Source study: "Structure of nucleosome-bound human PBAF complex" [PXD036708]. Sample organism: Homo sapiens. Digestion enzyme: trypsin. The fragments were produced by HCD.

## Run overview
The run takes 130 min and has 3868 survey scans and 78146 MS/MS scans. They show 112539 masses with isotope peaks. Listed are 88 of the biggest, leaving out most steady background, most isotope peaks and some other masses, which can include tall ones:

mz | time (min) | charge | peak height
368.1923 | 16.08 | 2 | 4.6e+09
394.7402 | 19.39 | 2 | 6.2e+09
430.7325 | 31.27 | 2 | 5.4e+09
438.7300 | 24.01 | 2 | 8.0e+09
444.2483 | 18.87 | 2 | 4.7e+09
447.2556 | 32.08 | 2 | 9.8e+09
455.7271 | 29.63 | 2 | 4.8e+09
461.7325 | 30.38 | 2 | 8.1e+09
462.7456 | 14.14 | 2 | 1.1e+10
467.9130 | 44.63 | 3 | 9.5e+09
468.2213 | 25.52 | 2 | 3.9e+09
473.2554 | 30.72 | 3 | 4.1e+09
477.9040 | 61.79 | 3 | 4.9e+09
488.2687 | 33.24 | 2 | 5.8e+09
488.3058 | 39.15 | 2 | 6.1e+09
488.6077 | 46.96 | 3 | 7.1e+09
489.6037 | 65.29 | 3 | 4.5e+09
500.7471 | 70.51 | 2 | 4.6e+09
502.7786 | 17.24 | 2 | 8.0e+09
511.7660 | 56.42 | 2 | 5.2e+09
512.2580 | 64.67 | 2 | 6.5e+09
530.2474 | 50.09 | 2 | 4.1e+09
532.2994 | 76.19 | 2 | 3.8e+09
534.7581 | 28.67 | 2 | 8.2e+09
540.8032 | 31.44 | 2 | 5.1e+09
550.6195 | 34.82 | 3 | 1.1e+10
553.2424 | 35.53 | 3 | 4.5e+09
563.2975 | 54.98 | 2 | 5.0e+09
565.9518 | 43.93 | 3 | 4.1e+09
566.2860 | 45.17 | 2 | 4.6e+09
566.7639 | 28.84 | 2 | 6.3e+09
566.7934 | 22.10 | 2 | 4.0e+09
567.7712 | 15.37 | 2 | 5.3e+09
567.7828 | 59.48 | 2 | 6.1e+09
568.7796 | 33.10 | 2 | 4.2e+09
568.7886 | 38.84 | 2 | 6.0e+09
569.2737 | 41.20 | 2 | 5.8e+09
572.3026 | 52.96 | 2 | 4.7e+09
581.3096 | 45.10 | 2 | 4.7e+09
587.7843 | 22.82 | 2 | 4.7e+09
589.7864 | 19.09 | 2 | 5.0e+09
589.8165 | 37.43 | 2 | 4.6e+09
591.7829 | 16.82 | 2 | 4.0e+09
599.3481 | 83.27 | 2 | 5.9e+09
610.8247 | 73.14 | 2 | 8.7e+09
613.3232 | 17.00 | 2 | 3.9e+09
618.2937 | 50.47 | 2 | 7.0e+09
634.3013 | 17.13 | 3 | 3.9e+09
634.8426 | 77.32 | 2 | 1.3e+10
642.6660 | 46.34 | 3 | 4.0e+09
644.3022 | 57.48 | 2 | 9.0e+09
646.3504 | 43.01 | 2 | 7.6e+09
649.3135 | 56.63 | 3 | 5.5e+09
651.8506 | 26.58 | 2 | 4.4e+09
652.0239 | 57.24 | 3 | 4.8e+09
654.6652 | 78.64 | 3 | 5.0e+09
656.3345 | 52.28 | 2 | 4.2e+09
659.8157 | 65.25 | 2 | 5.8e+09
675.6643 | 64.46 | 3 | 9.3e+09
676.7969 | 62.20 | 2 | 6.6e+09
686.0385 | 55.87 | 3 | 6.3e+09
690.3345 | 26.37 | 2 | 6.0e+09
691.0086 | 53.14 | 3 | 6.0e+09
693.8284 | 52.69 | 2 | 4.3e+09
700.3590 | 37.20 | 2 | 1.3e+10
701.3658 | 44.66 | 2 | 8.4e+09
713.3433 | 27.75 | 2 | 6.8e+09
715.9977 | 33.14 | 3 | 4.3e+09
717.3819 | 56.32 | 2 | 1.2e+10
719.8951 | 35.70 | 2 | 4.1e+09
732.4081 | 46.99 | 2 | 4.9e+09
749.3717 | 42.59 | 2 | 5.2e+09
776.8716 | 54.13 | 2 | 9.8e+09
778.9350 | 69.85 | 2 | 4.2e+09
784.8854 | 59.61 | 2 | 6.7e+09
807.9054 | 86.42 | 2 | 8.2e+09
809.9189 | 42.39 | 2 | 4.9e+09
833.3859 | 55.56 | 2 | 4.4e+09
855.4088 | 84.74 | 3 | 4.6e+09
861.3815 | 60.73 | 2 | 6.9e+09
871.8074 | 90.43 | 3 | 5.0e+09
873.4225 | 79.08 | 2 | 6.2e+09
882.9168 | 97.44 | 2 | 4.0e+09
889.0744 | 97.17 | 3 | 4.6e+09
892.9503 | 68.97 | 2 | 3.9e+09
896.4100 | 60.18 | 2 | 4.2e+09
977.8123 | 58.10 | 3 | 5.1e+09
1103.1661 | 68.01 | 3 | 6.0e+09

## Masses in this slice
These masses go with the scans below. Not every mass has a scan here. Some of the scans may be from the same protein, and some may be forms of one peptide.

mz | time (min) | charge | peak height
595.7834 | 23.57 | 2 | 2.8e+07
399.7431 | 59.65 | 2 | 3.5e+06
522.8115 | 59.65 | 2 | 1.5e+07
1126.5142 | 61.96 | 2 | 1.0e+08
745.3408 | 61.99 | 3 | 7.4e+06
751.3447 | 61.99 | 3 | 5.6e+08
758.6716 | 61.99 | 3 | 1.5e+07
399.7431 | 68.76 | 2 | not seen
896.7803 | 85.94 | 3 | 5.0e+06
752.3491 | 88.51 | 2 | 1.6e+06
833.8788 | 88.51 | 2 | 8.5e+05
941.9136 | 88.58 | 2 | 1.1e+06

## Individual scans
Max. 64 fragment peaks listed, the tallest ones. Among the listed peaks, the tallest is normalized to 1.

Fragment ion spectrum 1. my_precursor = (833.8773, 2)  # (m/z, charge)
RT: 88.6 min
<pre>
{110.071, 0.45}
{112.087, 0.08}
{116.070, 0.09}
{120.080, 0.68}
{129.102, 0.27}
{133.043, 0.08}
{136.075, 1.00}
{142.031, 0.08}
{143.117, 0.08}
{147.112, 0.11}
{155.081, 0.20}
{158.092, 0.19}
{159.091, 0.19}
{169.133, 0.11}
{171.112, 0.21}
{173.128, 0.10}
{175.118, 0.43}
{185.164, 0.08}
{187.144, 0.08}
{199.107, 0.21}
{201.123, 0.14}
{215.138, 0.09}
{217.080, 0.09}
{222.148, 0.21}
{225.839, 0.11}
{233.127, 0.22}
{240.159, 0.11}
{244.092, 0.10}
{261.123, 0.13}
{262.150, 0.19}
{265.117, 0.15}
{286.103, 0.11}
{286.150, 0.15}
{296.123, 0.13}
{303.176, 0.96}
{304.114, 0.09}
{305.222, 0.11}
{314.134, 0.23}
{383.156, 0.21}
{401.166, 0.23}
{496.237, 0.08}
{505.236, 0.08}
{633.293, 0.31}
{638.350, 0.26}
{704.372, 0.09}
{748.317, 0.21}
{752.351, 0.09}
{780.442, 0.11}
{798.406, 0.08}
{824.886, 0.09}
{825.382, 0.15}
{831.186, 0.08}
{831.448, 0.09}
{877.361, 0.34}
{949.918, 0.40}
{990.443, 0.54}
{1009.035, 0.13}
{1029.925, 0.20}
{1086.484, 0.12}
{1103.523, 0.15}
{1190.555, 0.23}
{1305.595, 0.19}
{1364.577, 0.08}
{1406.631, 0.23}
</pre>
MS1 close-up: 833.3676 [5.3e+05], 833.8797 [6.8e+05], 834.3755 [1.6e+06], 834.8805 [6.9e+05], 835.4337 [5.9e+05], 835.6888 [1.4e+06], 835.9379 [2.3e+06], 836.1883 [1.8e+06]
Ions assigned: 112.087 [imm(R-NH3)], 136.075 [imm(Y)], 158.092 [y1-NH3], 171.112 [int. PT-CO], 173.128 [int. SI-CO], 175.118 [y1], 199.107 [int. PT], 201.123 [int. SI], 217.080 [int. TD], 233.127 [a2], 244.092 [int. DQ], 261.123 [b2], 286.103 [int. TDS-H2O], 286.150 [y2-NH3], 296.123 [int. PTD-H2O], 303.176 [y2], 304.114 [int. TDS], 314.134 [int. PTD], 401.166 [int. PTDS], 505.236 [y4], 633.293 [y5], 748.317 [y6], 752.351 [y13++], 877.361 [y7], 990.443 [y8], 1103.523 [y9], 1190.555 [y10], 1305.595 [y11], 1364.577 [b12], 1406.631 [y12]
Suggested sequence: YPTDSILEDQSDQR
How sure: 99%

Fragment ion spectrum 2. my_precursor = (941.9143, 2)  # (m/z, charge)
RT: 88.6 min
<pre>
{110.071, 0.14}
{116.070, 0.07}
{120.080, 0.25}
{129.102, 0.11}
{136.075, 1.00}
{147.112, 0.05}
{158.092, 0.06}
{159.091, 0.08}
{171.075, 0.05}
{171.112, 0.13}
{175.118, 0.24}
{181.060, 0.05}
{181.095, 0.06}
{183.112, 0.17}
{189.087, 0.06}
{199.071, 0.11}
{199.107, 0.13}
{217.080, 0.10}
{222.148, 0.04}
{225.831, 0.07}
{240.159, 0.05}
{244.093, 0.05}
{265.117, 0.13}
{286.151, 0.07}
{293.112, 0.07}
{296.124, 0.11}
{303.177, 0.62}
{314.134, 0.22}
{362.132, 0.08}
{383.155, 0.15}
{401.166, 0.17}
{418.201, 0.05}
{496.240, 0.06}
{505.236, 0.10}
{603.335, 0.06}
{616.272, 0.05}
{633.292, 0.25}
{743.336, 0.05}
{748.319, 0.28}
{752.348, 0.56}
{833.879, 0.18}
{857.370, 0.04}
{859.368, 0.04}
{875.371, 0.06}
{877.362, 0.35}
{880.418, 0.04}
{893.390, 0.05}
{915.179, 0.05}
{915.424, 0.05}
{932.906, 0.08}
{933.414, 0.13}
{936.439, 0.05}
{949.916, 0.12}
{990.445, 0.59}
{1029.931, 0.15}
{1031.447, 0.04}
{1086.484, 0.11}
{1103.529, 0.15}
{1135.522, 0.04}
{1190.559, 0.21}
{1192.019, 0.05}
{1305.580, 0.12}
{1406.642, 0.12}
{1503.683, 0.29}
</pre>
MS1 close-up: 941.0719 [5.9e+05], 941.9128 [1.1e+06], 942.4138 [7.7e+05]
Compared with scan 1, this peptide measures about 216.07 Da heavier. Shared peaks include scan 1's y6, y7, y8, y9, y10, y11, y12 and y13++.
Ions assigned: 136.075 [imm(Y)], 158.092 [y1-NH3], 171.112 [int. PT-CO], 175.118 [y1], 181.095 [int. PT-H2O], 189.087 [a2], 199.071 [b2-H2O], 199.107 [int. PT], 217.080 [b2], 244.093 [int. DQ], 286.151 [y2-NH3], 296.124 [int. PTD-H2O], 303.177 [y2], 314.134 [int. PTD], 362.132 [b3-H2O], 401.166 [int. PTDS], 418.201 [y3], 505.236 [y4], 616.272 [y5-NH3], 633.292 [y5], 743.336 [y13-H2O++], 748.319 [y6], 752.348 [y13++], 833.879 [y14++], 875.371 [b8-H2O], 877.362 [y7], 893.390 [b8], 932.906 [precursor-H2O++], 933.414 [precursor-H2O++ M+1], 990.445 [y8], 1103.529 [y9], 1190.559 [y10], 1305.580 [y11], 1406.642 [y12], 1503.683 [y13]
Suggested sequence: ESYPTDSILEDQSDQR
How sure: 99%

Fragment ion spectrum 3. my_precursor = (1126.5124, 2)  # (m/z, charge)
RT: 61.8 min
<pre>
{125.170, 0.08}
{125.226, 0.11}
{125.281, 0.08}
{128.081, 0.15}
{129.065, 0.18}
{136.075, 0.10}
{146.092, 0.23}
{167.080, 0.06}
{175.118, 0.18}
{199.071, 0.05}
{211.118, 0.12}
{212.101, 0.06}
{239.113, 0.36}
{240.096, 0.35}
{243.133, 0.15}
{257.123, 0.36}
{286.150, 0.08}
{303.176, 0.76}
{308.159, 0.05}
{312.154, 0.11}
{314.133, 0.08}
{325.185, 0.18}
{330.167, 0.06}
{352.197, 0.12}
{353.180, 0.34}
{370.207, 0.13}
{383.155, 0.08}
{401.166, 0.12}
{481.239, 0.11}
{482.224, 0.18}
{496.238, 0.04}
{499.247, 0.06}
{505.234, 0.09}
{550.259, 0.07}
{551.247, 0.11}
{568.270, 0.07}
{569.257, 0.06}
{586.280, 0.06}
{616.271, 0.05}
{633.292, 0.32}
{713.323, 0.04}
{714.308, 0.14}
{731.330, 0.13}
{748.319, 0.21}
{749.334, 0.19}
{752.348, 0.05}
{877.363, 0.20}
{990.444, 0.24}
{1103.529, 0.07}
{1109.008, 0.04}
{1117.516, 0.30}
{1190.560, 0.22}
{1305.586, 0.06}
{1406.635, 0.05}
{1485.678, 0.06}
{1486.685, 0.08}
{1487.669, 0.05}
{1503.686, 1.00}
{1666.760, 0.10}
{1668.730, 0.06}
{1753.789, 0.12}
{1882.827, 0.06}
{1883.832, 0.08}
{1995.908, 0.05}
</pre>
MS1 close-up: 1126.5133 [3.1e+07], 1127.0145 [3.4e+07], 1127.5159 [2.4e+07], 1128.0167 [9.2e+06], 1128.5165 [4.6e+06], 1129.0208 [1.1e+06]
Relative to scan 2, this peptide measures about 369.20 Da heavier. The peaks in common include that scan's y7, y8, y9, y10, y11, y12, y13 and y13++. Shifted by that mass: scan 2's b2 to 586.280 (b5 here).
Ions assigned: 136.075 [imm(Y)], 175.118 [y1], 239.113 [b2-H2O], 240.096 [b2-NH3], 243.133 [int. IE], 257.123 [b2], 286.150 [y2-NH3], 303.176 [y2], 312.154 [int. IES-H2O], 314.133 [int. PTD], 330.167 [int. IES], 352.197 [b3-H2O], 353.180 [b3-NH3], 370.207 [b3], 401.166 [int. PTDS], 481.239 [b4-H2O], 482.224 [b4-NH3], 499.247 [b4], 505.234 [y4], 568.270 [b5-H2O], 569.257 [b5-NH3], 586.280 [b5], 616.271 [y5-NH3], 633.292 [y5], 731.330 [b6-H2O], 748.319 [y6], 752.348 [y13++], 877.363 [y7], 990.444 [y8], 1103.529 [y9], 1117.516 [precursor-H2O++], 1190.560 [y10], 1305.586 [y11], 1406.635 [y12], 1485.678 [y13-H2O], 1486.685 [y13-H2O M+1], 1503.686 [y13], 1666.760 [y14], 1753.789 [y15], 1882.827 [y16], 1883.832 [y16 M+1], 1995.908 [y17]
Suggested sequence: QQIESYPTDSILEDQSDQR
How sure: 99%

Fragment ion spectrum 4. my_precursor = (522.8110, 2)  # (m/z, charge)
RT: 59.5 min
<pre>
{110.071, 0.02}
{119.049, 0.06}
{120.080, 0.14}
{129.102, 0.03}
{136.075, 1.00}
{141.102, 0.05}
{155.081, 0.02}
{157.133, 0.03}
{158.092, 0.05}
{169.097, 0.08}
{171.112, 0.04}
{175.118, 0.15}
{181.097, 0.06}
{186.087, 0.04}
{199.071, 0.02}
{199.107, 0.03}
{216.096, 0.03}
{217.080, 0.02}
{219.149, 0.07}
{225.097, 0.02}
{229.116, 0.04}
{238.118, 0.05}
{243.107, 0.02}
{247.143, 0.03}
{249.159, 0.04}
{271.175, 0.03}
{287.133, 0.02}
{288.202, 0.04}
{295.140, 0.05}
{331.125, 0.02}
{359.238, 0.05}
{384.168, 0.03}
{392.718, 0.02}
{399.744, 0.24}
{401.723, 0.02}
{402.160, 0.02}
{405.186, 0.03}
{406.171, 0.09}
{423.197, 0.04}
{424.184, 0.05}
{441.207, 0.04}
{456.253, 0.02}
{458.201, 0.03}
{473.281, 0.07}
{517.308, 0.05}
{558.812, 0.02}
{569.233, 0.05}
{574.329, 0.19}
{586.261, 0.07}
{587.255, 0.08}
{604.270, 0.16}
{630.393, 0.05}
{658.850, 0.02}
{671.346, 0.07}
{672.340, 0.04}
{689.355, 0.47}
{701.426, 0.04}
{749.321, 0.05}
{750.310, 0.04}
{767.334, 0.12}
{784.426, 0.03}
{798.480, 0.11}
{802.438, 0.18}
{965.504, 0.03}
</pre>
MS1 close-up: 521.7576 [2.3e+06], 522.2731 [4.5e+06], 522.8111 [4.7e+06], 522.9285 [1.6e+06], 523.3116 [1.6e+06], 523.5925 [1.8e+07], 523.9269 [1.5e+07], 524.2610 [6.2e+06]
Ions assigned: 120.080 [imm(F)], 158.092 [y1-NH3], 175.118 [y1], 219.149 [a2], 247.143 [b2], 271.175 [y2-NH3], 288.202 [y2], 359.238 [y3], 399.744 [y8++], 517.308 [y5], 630.393 [y6], 701.426 [y7], 798.480 [y8]
Suggested sequence: FVPAIASAIR
How sure: 99%

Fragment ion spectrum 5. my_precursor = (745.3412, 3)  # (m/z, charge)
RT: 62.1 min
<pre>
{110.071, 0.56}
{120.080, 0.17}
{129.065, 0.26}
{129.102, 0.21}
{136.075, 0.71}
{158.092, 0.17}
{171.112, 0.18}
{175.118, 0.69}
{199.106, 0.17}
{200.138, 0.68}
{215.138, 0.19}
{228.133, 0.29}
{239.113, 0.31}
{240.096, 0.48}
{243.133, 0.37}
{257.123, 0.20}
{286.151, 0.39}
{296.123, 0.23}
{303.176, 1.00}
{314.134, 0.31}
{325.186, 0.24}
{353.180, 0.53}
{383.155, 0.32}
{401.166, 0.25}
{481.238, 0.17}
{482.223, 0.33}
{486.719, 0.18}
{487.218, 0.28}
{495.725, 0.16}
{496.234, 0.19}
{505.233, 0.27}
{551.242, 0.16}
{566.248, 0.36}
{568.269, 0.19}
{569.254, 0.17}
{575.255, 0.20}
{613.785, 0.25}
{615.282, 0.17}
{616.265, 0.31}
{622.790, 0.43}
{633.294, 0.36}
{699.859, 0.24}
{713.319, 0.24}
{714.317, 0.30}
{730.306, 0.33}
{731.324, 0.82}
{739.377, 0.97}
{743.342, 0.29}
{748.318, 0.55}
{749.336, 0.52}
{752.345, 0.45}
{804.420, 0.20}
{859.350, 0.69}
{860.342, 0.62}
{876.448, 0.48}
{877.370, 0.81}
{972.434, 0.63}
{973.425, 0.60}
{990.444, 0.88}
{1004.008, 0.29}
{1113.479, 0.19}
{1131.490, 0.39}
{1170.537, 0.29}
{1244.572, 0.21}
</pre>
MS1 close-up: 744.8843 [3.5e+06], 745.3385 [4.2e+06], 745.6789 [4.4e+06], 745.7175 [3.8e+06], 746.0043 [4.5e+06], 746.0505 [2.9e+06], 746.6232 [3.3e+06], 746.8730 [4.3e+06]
Compared with scan 3, the neutral mass is about 18.01 Da lighter. Recurring here: that scan's b2, y1, y2, y4, y5, y6, y8 and y13++. Moved by the same mass: that scan's b5 to 568.269.
Ions assigned: 136.075 [imm(Y)], 158.092 [y1-NH3], 171.112 [int. PT-CO], 175.118 [y1], 199.106 [int. PT], 215.138 [int. IE-CO], 239.113 [b2-H2O], 240.096 [b2-NH3], 243.133 [int. IE], 257.123 [b2], 286.151 [y2-NH3], 296.123 [int. PTD-H2O], 303.176 [y2], 314.134 [int. PTD], 353.180 [b3-NH3], 401.166 [int. PTDS], 481.238 [b4-H2O], 482.223 [b4-NH3], 486.719 [y8-H2O++], 487.218 [y4-H2O], 495.725 [y8++], 505.233 [y4], 551.242 [b5-NH3], 568.269 [b5], 615.282 [y5-H2O], 616.265 [y5-NH3], 633.294 [y5], 713.319 [b6-H2O], 730.306 [y6-H2O], 743.342 [y13-H2O++], 748.318 [y6], 752.345 [y13++], 859.350 [y7-H2O], 972.434 [y8-H2O], 973.425 [y8-NH3], 990.444 [y8], 1113.479 [b10-H2O], 1131.490 [b10], 1244.572 [b11]
Suggested sequence: QQIES(-h2o)YPTDSILEDQSDQR
How sure: 60%
Alternative assignments: QQIESYPTD(-h2o)SILEDQSDQR - 10%; QQIESYPT(-h2o)DSILEDQSDQR - 5%; QQIESYPTDS(-h2o)ILEDQSDQR - 5%; other - 20%
The site of the modification is ambiguous.

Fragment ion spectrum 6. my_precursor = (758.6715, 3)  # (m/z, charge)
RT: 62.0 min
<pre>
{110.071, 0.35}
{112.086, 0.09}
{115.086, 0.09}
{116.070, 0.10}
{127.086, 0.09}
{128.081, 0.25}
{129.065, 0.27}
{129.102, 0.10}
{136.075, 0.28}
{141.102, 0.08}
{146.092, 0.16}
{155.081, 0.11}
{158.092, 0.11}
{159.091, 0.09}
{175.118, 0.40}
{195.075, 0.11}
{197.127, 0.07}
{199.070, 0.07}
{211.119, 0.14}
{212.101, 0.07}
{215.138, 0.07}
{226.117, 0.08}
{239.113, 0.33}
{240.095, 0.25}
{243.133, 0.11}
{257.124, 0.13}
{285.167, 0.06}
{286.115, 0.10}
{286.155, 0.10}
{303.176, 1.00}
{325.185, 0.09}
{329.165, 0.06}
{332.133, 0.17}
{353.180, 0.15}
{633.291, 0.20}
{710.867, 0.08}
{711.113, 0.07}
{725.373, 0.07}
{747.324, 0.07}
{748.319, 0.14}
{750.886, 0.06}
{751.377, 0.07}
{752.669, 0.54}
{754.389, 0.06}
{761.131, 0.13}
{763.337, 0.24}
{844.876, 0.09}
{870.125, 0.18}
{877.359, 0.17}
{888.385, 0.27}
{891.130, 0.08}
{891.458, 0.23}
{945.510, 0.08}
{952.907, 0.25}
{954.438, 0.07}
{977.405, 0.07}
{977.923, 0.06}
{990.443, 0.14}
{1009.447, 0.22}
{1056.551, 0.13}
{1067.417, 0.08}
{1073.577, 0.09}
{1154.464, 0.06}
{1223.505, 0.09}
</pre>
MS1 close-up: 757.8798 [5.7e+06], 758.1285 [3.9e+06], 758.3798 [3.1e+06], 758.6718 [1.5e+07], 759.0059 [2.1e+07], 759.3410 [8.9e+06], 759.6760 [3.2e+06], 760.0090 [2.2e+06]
Compared with scan 3, the neutral mass is about 21.98 Da heavier. Shared peaks include that scan's b2, y1, y2, y5, y6, y7 and y8. Shifted by that mass, divided by the ion's charge: that scan's y13++ to 763.337.
Ions assigned: 112.086 [imm(R-NH3)], 136.075 [imm(Y)], 158.092 [y1-NH3], 175.118 [y1], 215.138 [int. IE-CO], 239.113 [b2-H2O], 240.095 [b2-NH3], 243.133 [int. IE], 257.124 [b2], 285.167 [y2-H2O], 303.176 [y2], 353.180 [b3-NH3], 633.291 [y5], 748.319 [y6], 752.669 [precursor-H2O+++], 763.337 [y13++], 844.876 [y14++], 877.359 [y7], 888.385 [y15++], 952.907 [y16++], 990.443 [y8], 1009.447 [y17++], 1067.417 [b9-NH3], 1154.464 [b10-NH3]
Suggested sequence: QQIESYPTDSILEDQSDQR plus a sodium ion in place of a proton (+21.982 Da), site not determined
How sure: 90%

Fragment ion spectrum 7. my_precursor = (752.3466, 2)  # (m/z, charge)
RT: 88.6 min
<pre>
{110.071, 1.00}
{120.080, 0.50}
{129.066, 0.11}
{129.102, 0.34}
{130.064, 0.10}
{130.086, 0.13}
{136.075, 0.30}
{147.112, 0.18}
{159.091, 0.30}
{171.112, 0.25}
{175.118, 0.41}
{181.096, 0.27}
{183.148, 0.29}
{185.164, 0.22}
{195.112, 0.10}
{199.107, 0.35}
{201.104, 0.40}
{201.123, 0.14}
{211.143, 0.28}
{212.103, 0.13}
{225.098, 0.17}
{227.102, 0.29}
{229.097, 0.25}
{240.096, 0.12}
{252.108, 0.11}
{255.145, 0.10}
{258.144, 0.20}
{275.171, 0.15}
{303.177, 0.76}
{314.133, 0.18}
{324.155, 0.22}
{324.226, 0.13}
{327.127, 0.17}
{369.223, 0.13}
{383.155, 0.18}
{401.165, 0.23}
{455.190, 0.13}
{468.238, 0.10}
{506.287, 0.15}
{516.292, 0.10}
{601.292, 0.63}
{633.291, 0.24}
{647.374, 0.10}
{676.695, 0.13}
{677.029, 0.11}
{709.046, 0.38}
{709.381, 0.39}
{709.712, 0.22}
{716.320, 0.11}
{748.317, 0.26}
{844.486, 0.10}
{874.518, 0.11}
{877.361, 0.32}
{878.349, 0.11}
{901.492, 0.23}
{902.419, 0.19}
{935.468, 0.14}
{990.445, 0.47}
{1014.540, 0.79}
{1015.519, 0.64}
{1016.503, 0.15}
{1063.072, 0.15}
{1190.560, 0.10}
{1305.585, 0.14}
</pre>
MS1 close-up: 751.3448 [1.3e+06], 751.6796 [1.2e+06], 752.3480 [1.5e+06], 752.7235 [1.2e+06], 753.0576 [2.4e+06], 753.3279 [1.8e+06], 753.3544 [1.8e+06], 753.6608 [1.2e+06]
Against scan 1, this peptide measures about 163.06 Da lighter. The peaks in common include scan 1's y1, y2, y5, y6, y7, y8, y10 and y11.
Ions assigned: 171.112 [a2], 175.118 [y1], 181.096 [b2-H2O], 199.107 [b2], 303.177 [y2], 314.133 [b3], 383.155 [b4-H2O], 401.165 [b4], 633.291 [y5], 748.317 [y6], 877.361 [y7], 990.445 [y8], 1190.560 [y10], 1305.585 [y11]
Suggested sequence: PTDSILEDQSDQR
How sure: 99%

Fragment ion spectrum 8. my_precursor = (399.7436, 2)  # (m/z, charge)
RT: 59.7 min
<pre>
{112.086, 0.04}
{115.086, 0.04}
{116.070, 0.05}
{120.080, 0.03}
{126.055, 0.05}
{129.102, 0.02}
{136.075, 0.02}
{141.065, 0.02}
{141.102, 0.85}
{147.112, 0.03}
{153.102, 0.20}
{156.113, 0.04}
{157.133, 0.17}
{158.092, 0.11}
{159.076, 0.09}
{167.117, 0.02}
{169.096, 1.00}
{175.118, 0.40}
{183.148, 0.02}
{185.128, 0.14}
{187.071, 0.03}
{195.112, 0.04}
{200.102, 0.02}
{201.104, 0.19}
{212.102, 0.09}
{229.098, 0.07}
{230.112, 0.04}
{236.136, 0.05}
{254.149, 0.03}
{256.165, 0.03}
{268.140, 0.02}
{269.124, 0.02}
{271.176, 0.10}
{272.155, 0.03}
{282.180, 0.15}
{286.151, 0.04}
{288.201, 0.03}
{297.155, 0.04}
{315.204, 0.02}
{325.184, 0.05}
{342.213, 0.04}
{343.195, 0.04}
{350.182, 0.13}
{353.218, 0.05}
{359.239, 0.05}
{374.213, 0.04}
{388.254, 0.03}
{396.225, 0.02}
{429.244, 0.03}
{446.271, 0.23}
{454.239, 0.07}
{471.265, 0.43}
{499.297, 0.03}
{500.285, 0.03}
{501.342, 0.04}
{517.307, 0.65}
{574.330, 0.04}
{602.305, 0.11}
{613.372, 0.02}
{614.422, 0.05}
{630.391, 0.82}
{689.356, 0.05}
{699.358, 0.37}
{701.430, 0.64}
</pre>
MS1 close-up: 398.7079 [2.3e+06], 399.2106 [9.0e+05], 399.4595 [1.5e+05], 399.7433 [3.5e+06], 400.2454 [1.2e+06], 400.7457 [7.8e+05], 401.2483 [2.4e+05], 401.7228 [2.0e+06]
Relative to scan 4, the neutral mass is about 246.13 Da lighter. The two peak together, so the shorter may have broken off the longer in the ion source. Recurring here: that scan's y1, y2, y3, y5, y6 and y7.
Ions assigned: 112.086 [imm(R-NH3)], 141.065 [int. AS-H2O], 141.102 [a2], 157.133 [int. AI-CO], 158.092 [y1-NH3], 159.076 [int. AS], 169.096 [b2], 175.118 [y1], 185.128 [int. AI], 212.102 [int. ASA-H2O], 230.112 [int. ASA], 256.165 [int. AIA], 271.176 [y2-NH3], 282.180 [b3], 288.201 [y2], 342.213 [y3-NH3], 343.195 [int. AIAS], 353.218 [b4], 359.239 [y3], 429.244 [y4-NH3], 446.271 [y4], 499.297 [y5-H2O], 500.285 [y5-NH3], 517.307 [y5], 630.391 [y6], 701.430 [y7]
Suggested sequence: PAIASAIR
How sure: 99%

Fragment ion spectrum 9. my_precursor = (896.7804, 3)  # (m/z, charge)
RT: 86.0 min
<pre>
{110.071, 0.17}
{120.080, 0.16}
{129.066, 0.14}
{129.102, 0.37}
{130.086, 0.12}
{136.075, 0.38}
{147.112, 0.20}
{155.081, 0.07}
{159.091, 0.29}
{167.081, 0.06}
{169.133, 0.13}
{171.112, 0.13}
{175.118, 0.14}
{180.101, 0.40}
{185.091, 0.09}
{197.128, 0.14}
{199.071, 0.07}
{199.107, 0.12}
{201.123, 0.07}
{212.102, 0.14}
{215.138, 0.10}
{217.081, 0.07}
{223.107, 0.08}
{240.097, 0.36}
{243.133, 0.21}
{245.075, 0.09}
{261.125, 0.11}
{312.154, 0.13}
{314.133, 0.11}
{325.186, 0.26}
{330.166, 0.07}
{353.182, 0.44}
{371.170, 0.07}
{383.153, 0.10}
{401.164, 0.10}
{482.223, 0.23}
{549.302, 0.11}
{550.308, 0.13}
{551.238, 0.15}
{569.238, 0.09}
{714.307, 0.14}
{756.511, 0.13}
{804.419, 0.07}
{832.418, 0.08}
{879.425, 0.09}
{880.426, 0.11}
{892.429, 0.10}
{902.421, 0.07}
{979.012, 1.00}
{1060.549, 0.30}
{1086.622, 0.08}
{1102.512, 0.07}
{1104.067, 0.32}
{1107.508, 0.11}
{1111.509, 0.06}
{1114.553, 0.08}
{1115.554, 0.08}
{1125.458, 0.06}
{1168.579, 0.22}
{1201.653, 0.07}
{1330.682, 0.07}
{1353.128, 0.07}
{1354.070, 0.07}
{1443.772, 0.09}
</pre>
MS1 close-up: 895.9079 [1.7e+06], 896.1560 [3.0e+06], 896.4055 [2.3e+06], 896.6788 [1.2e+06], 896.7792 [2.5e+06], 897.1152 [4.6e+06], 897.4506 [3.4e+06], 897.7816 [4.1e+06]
Ions assigned: 129.102 [y1-H2O], 130.086 [y1-NH3], 136.075 [imm(Y)], 147.112 [y1], 171.112 [int. PT-CO], 199.071 [int. ES-H2O], 199.107 [int. PT], 201.123 [int. SI], 212.102 [a2], 215.138 [int. IE-CO], 217.081 [int. ES], 240.097 [b2], 243.133 [int. IE], 245.075 [int. ED], 312.154 [int. IES-H2O], 314.133 [int. PTD], 325.186 [a3], 330.166 [int. IES], 353.182 [b3], 401.164 [int. PTDS], 482.223 [b4], 551.238 [b5-H2O], 714.307 [b6-H2O], 756.511 [y6], 979.012 [y17++], 1060.549 [y18++], 1086.622 [y9], 1104.067 [y19++], 1168.579 [y20++], 1201.653 [y10], 1330.682 [y11], 1443.772 [y12]
Suggested sequence: (pyro)-QQIESYPTDSILEDQSDQRVIIK
How sure: 99%

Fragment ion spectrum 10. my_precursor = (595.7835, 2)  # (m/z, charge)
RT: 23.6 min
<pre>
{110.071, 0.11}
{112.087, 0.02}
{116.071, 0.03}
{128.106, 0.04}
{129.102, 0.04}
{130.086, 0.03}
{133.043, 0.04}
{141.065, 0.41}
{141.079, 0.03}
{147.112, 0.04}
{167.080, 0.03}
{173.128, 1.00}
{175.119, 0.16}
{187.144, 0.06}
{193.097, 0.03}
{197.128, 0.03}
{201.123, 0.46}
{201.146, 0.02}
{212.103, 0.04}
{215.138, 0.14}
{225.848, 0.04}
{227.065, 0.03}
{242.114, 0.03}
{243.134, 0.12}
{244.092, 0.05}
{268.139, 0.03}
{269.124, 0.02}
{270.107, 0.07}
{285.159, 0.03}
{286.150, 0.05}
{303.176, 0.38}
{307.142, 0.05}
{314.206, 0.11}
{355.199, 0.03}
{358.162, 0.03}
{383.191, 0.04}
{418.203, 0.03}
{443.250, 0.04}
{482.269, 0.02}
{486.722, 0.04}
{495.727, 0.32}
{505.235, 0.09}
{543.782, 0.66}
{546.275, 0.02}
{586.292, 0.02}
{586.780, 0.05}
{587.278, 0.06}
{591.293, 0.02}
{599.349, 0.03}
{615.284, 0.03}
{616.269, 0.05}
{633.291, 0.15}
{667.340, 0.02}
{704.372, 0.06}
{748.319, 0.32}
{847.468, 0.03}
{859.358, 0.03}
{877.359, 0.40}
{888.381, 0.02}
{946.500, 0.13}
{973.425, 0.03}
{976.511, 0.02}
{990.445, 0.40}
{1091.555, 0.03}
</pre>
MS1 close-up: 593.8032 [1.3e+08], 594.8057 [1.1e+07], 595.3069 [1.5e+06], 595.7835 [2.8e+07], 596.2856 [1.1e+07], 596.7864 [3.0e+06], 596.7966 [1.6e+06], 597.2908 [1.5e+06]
Relative to scan 7, the neutral mass is about 313.13 Da lighter. Recurring here: scan 7's y1, y2, y5, y6, y7 and y8.
Ions assigned: 112.087 [imm(R-NH3)], 173.128 [a2], 175.119 [y1], 201.123 [b2], 215.138 [int. LE-CO], 243.134 [int. LE], 244.092 [int. DQ], 286.150 [y2-NH3], 303.176 [y2], 314.206 [b3], 358.162 [int. LED], 418.203 [y3], 443.250 [b4], 486.722 [y8-H2O++], 495.727 [y8++], 505.235 [y4], 586.780 [precursor-H2O++], 587.278 [precursor-H2O++ M+1], 615.284 [y5-H2O], 616.269 [y5-NH3], 633.291 [y5], 748.319 [y6], 859.358 [y7-H2O], 877.359 [y7], 973.425 [y8-NH3], 990.445 [y8]
Suggested sequence: SILEDQSDQR
How sure: 99%

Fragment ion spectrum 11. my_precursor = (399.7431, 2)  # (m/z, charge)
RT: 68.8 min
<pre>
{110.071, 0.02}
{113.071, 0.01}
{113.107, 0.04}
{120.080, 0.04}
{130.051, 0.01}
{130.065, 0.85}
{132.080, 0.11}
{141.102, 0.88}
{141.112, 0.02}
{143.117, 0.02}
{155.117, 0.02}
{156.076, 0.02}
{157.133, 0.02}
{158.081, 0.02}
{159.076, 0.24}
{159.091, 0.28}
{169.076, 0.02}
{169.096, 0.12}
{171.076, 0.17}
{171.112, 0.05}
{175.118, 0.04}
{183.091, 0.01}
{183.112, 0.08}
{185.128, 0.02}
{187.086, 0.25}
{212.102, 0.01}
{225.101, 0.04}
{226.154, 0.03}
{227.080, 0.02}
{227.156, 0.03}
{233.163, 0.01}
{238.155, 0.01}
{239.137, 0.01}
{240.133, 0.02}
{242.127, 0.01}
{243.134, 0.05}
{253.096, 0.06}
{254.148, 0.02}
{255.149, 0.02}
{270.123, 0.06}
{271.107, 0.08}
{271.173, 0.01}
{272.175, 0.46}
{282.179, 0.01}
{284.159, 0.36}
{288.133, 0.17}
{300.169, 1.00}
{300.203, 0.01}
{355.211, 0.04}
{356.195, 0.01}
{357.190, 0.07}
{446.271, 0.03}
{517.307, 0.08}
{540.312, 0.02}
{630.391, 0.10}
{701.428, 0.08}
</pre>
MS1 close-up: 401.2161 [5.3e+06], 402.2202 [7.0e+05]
The same precursor as scan 8, but 9 min later. The peaks in common include that scan's b2, b3, y1, y4, y5, y6 and y7.
Ions assigned: 141.102 [a2], 169.096 [b2], 175.118 [y1], 271.173 [y2-NH3], 282.179 [b3], 446.271 [y4], 517.307 [y5], 630.391 [y6], 701.428 [y7]
Suggested sequence: PAIASAIR
How sure: 70%
Alternative assignments: other - 30%

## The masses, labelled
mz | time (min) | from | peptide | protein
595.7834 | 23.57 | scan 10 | SILEDQSDQR | SMARCB1
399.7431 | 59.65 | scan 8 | PAIASAIR | SMARCB1
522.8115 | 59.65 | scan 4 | FVPAIASAIR | SMARCB1
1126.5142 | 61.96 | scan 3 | QQIESYPTDSILEDQSDQR | SMARCB1
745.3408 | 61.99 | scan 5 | QQIES(-h2o)YPTDSILEDQSDQR (uncertain) | SMARCB1, if the peptide is right
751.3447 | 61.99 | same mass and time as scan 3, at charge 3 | QQIESYPTDSILEDQSDQR | SMARCB1
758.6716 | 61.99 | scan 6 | QQIESYPTDSILEDQSDQR and a sodium ion in place of a proton (+21.982 Da), position not fixed by the fragments | SMARCB1
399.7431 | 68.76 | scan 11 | PAIASAIR (uncertain) | SMARCB1, if the peptide is right
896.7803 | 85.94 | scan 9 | (pyro)-QQIESYPTDSILEDQSDQRVIIK | SMARCB1
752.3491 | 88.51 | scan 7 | PTDSILEDQSDQR | SMARCB1
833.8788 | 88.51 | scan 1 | YPTDSILEDQSDQR | SMARCB1
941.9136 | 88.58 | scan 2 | ESYPTDSILEDQSDQR | SMARCB1

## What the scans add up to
- Scans 1, 2, 3, 4, 6, 7, 8, 9 and 10: 8 peptides of SWI/SNF-related matrix-associated actin-dependent regulator of chromatin subfamily B member 1 (SMARCB1, Q12824). These scans cover residues 233-265 of its 385 residues. Scans 5 and 11 may belong here too.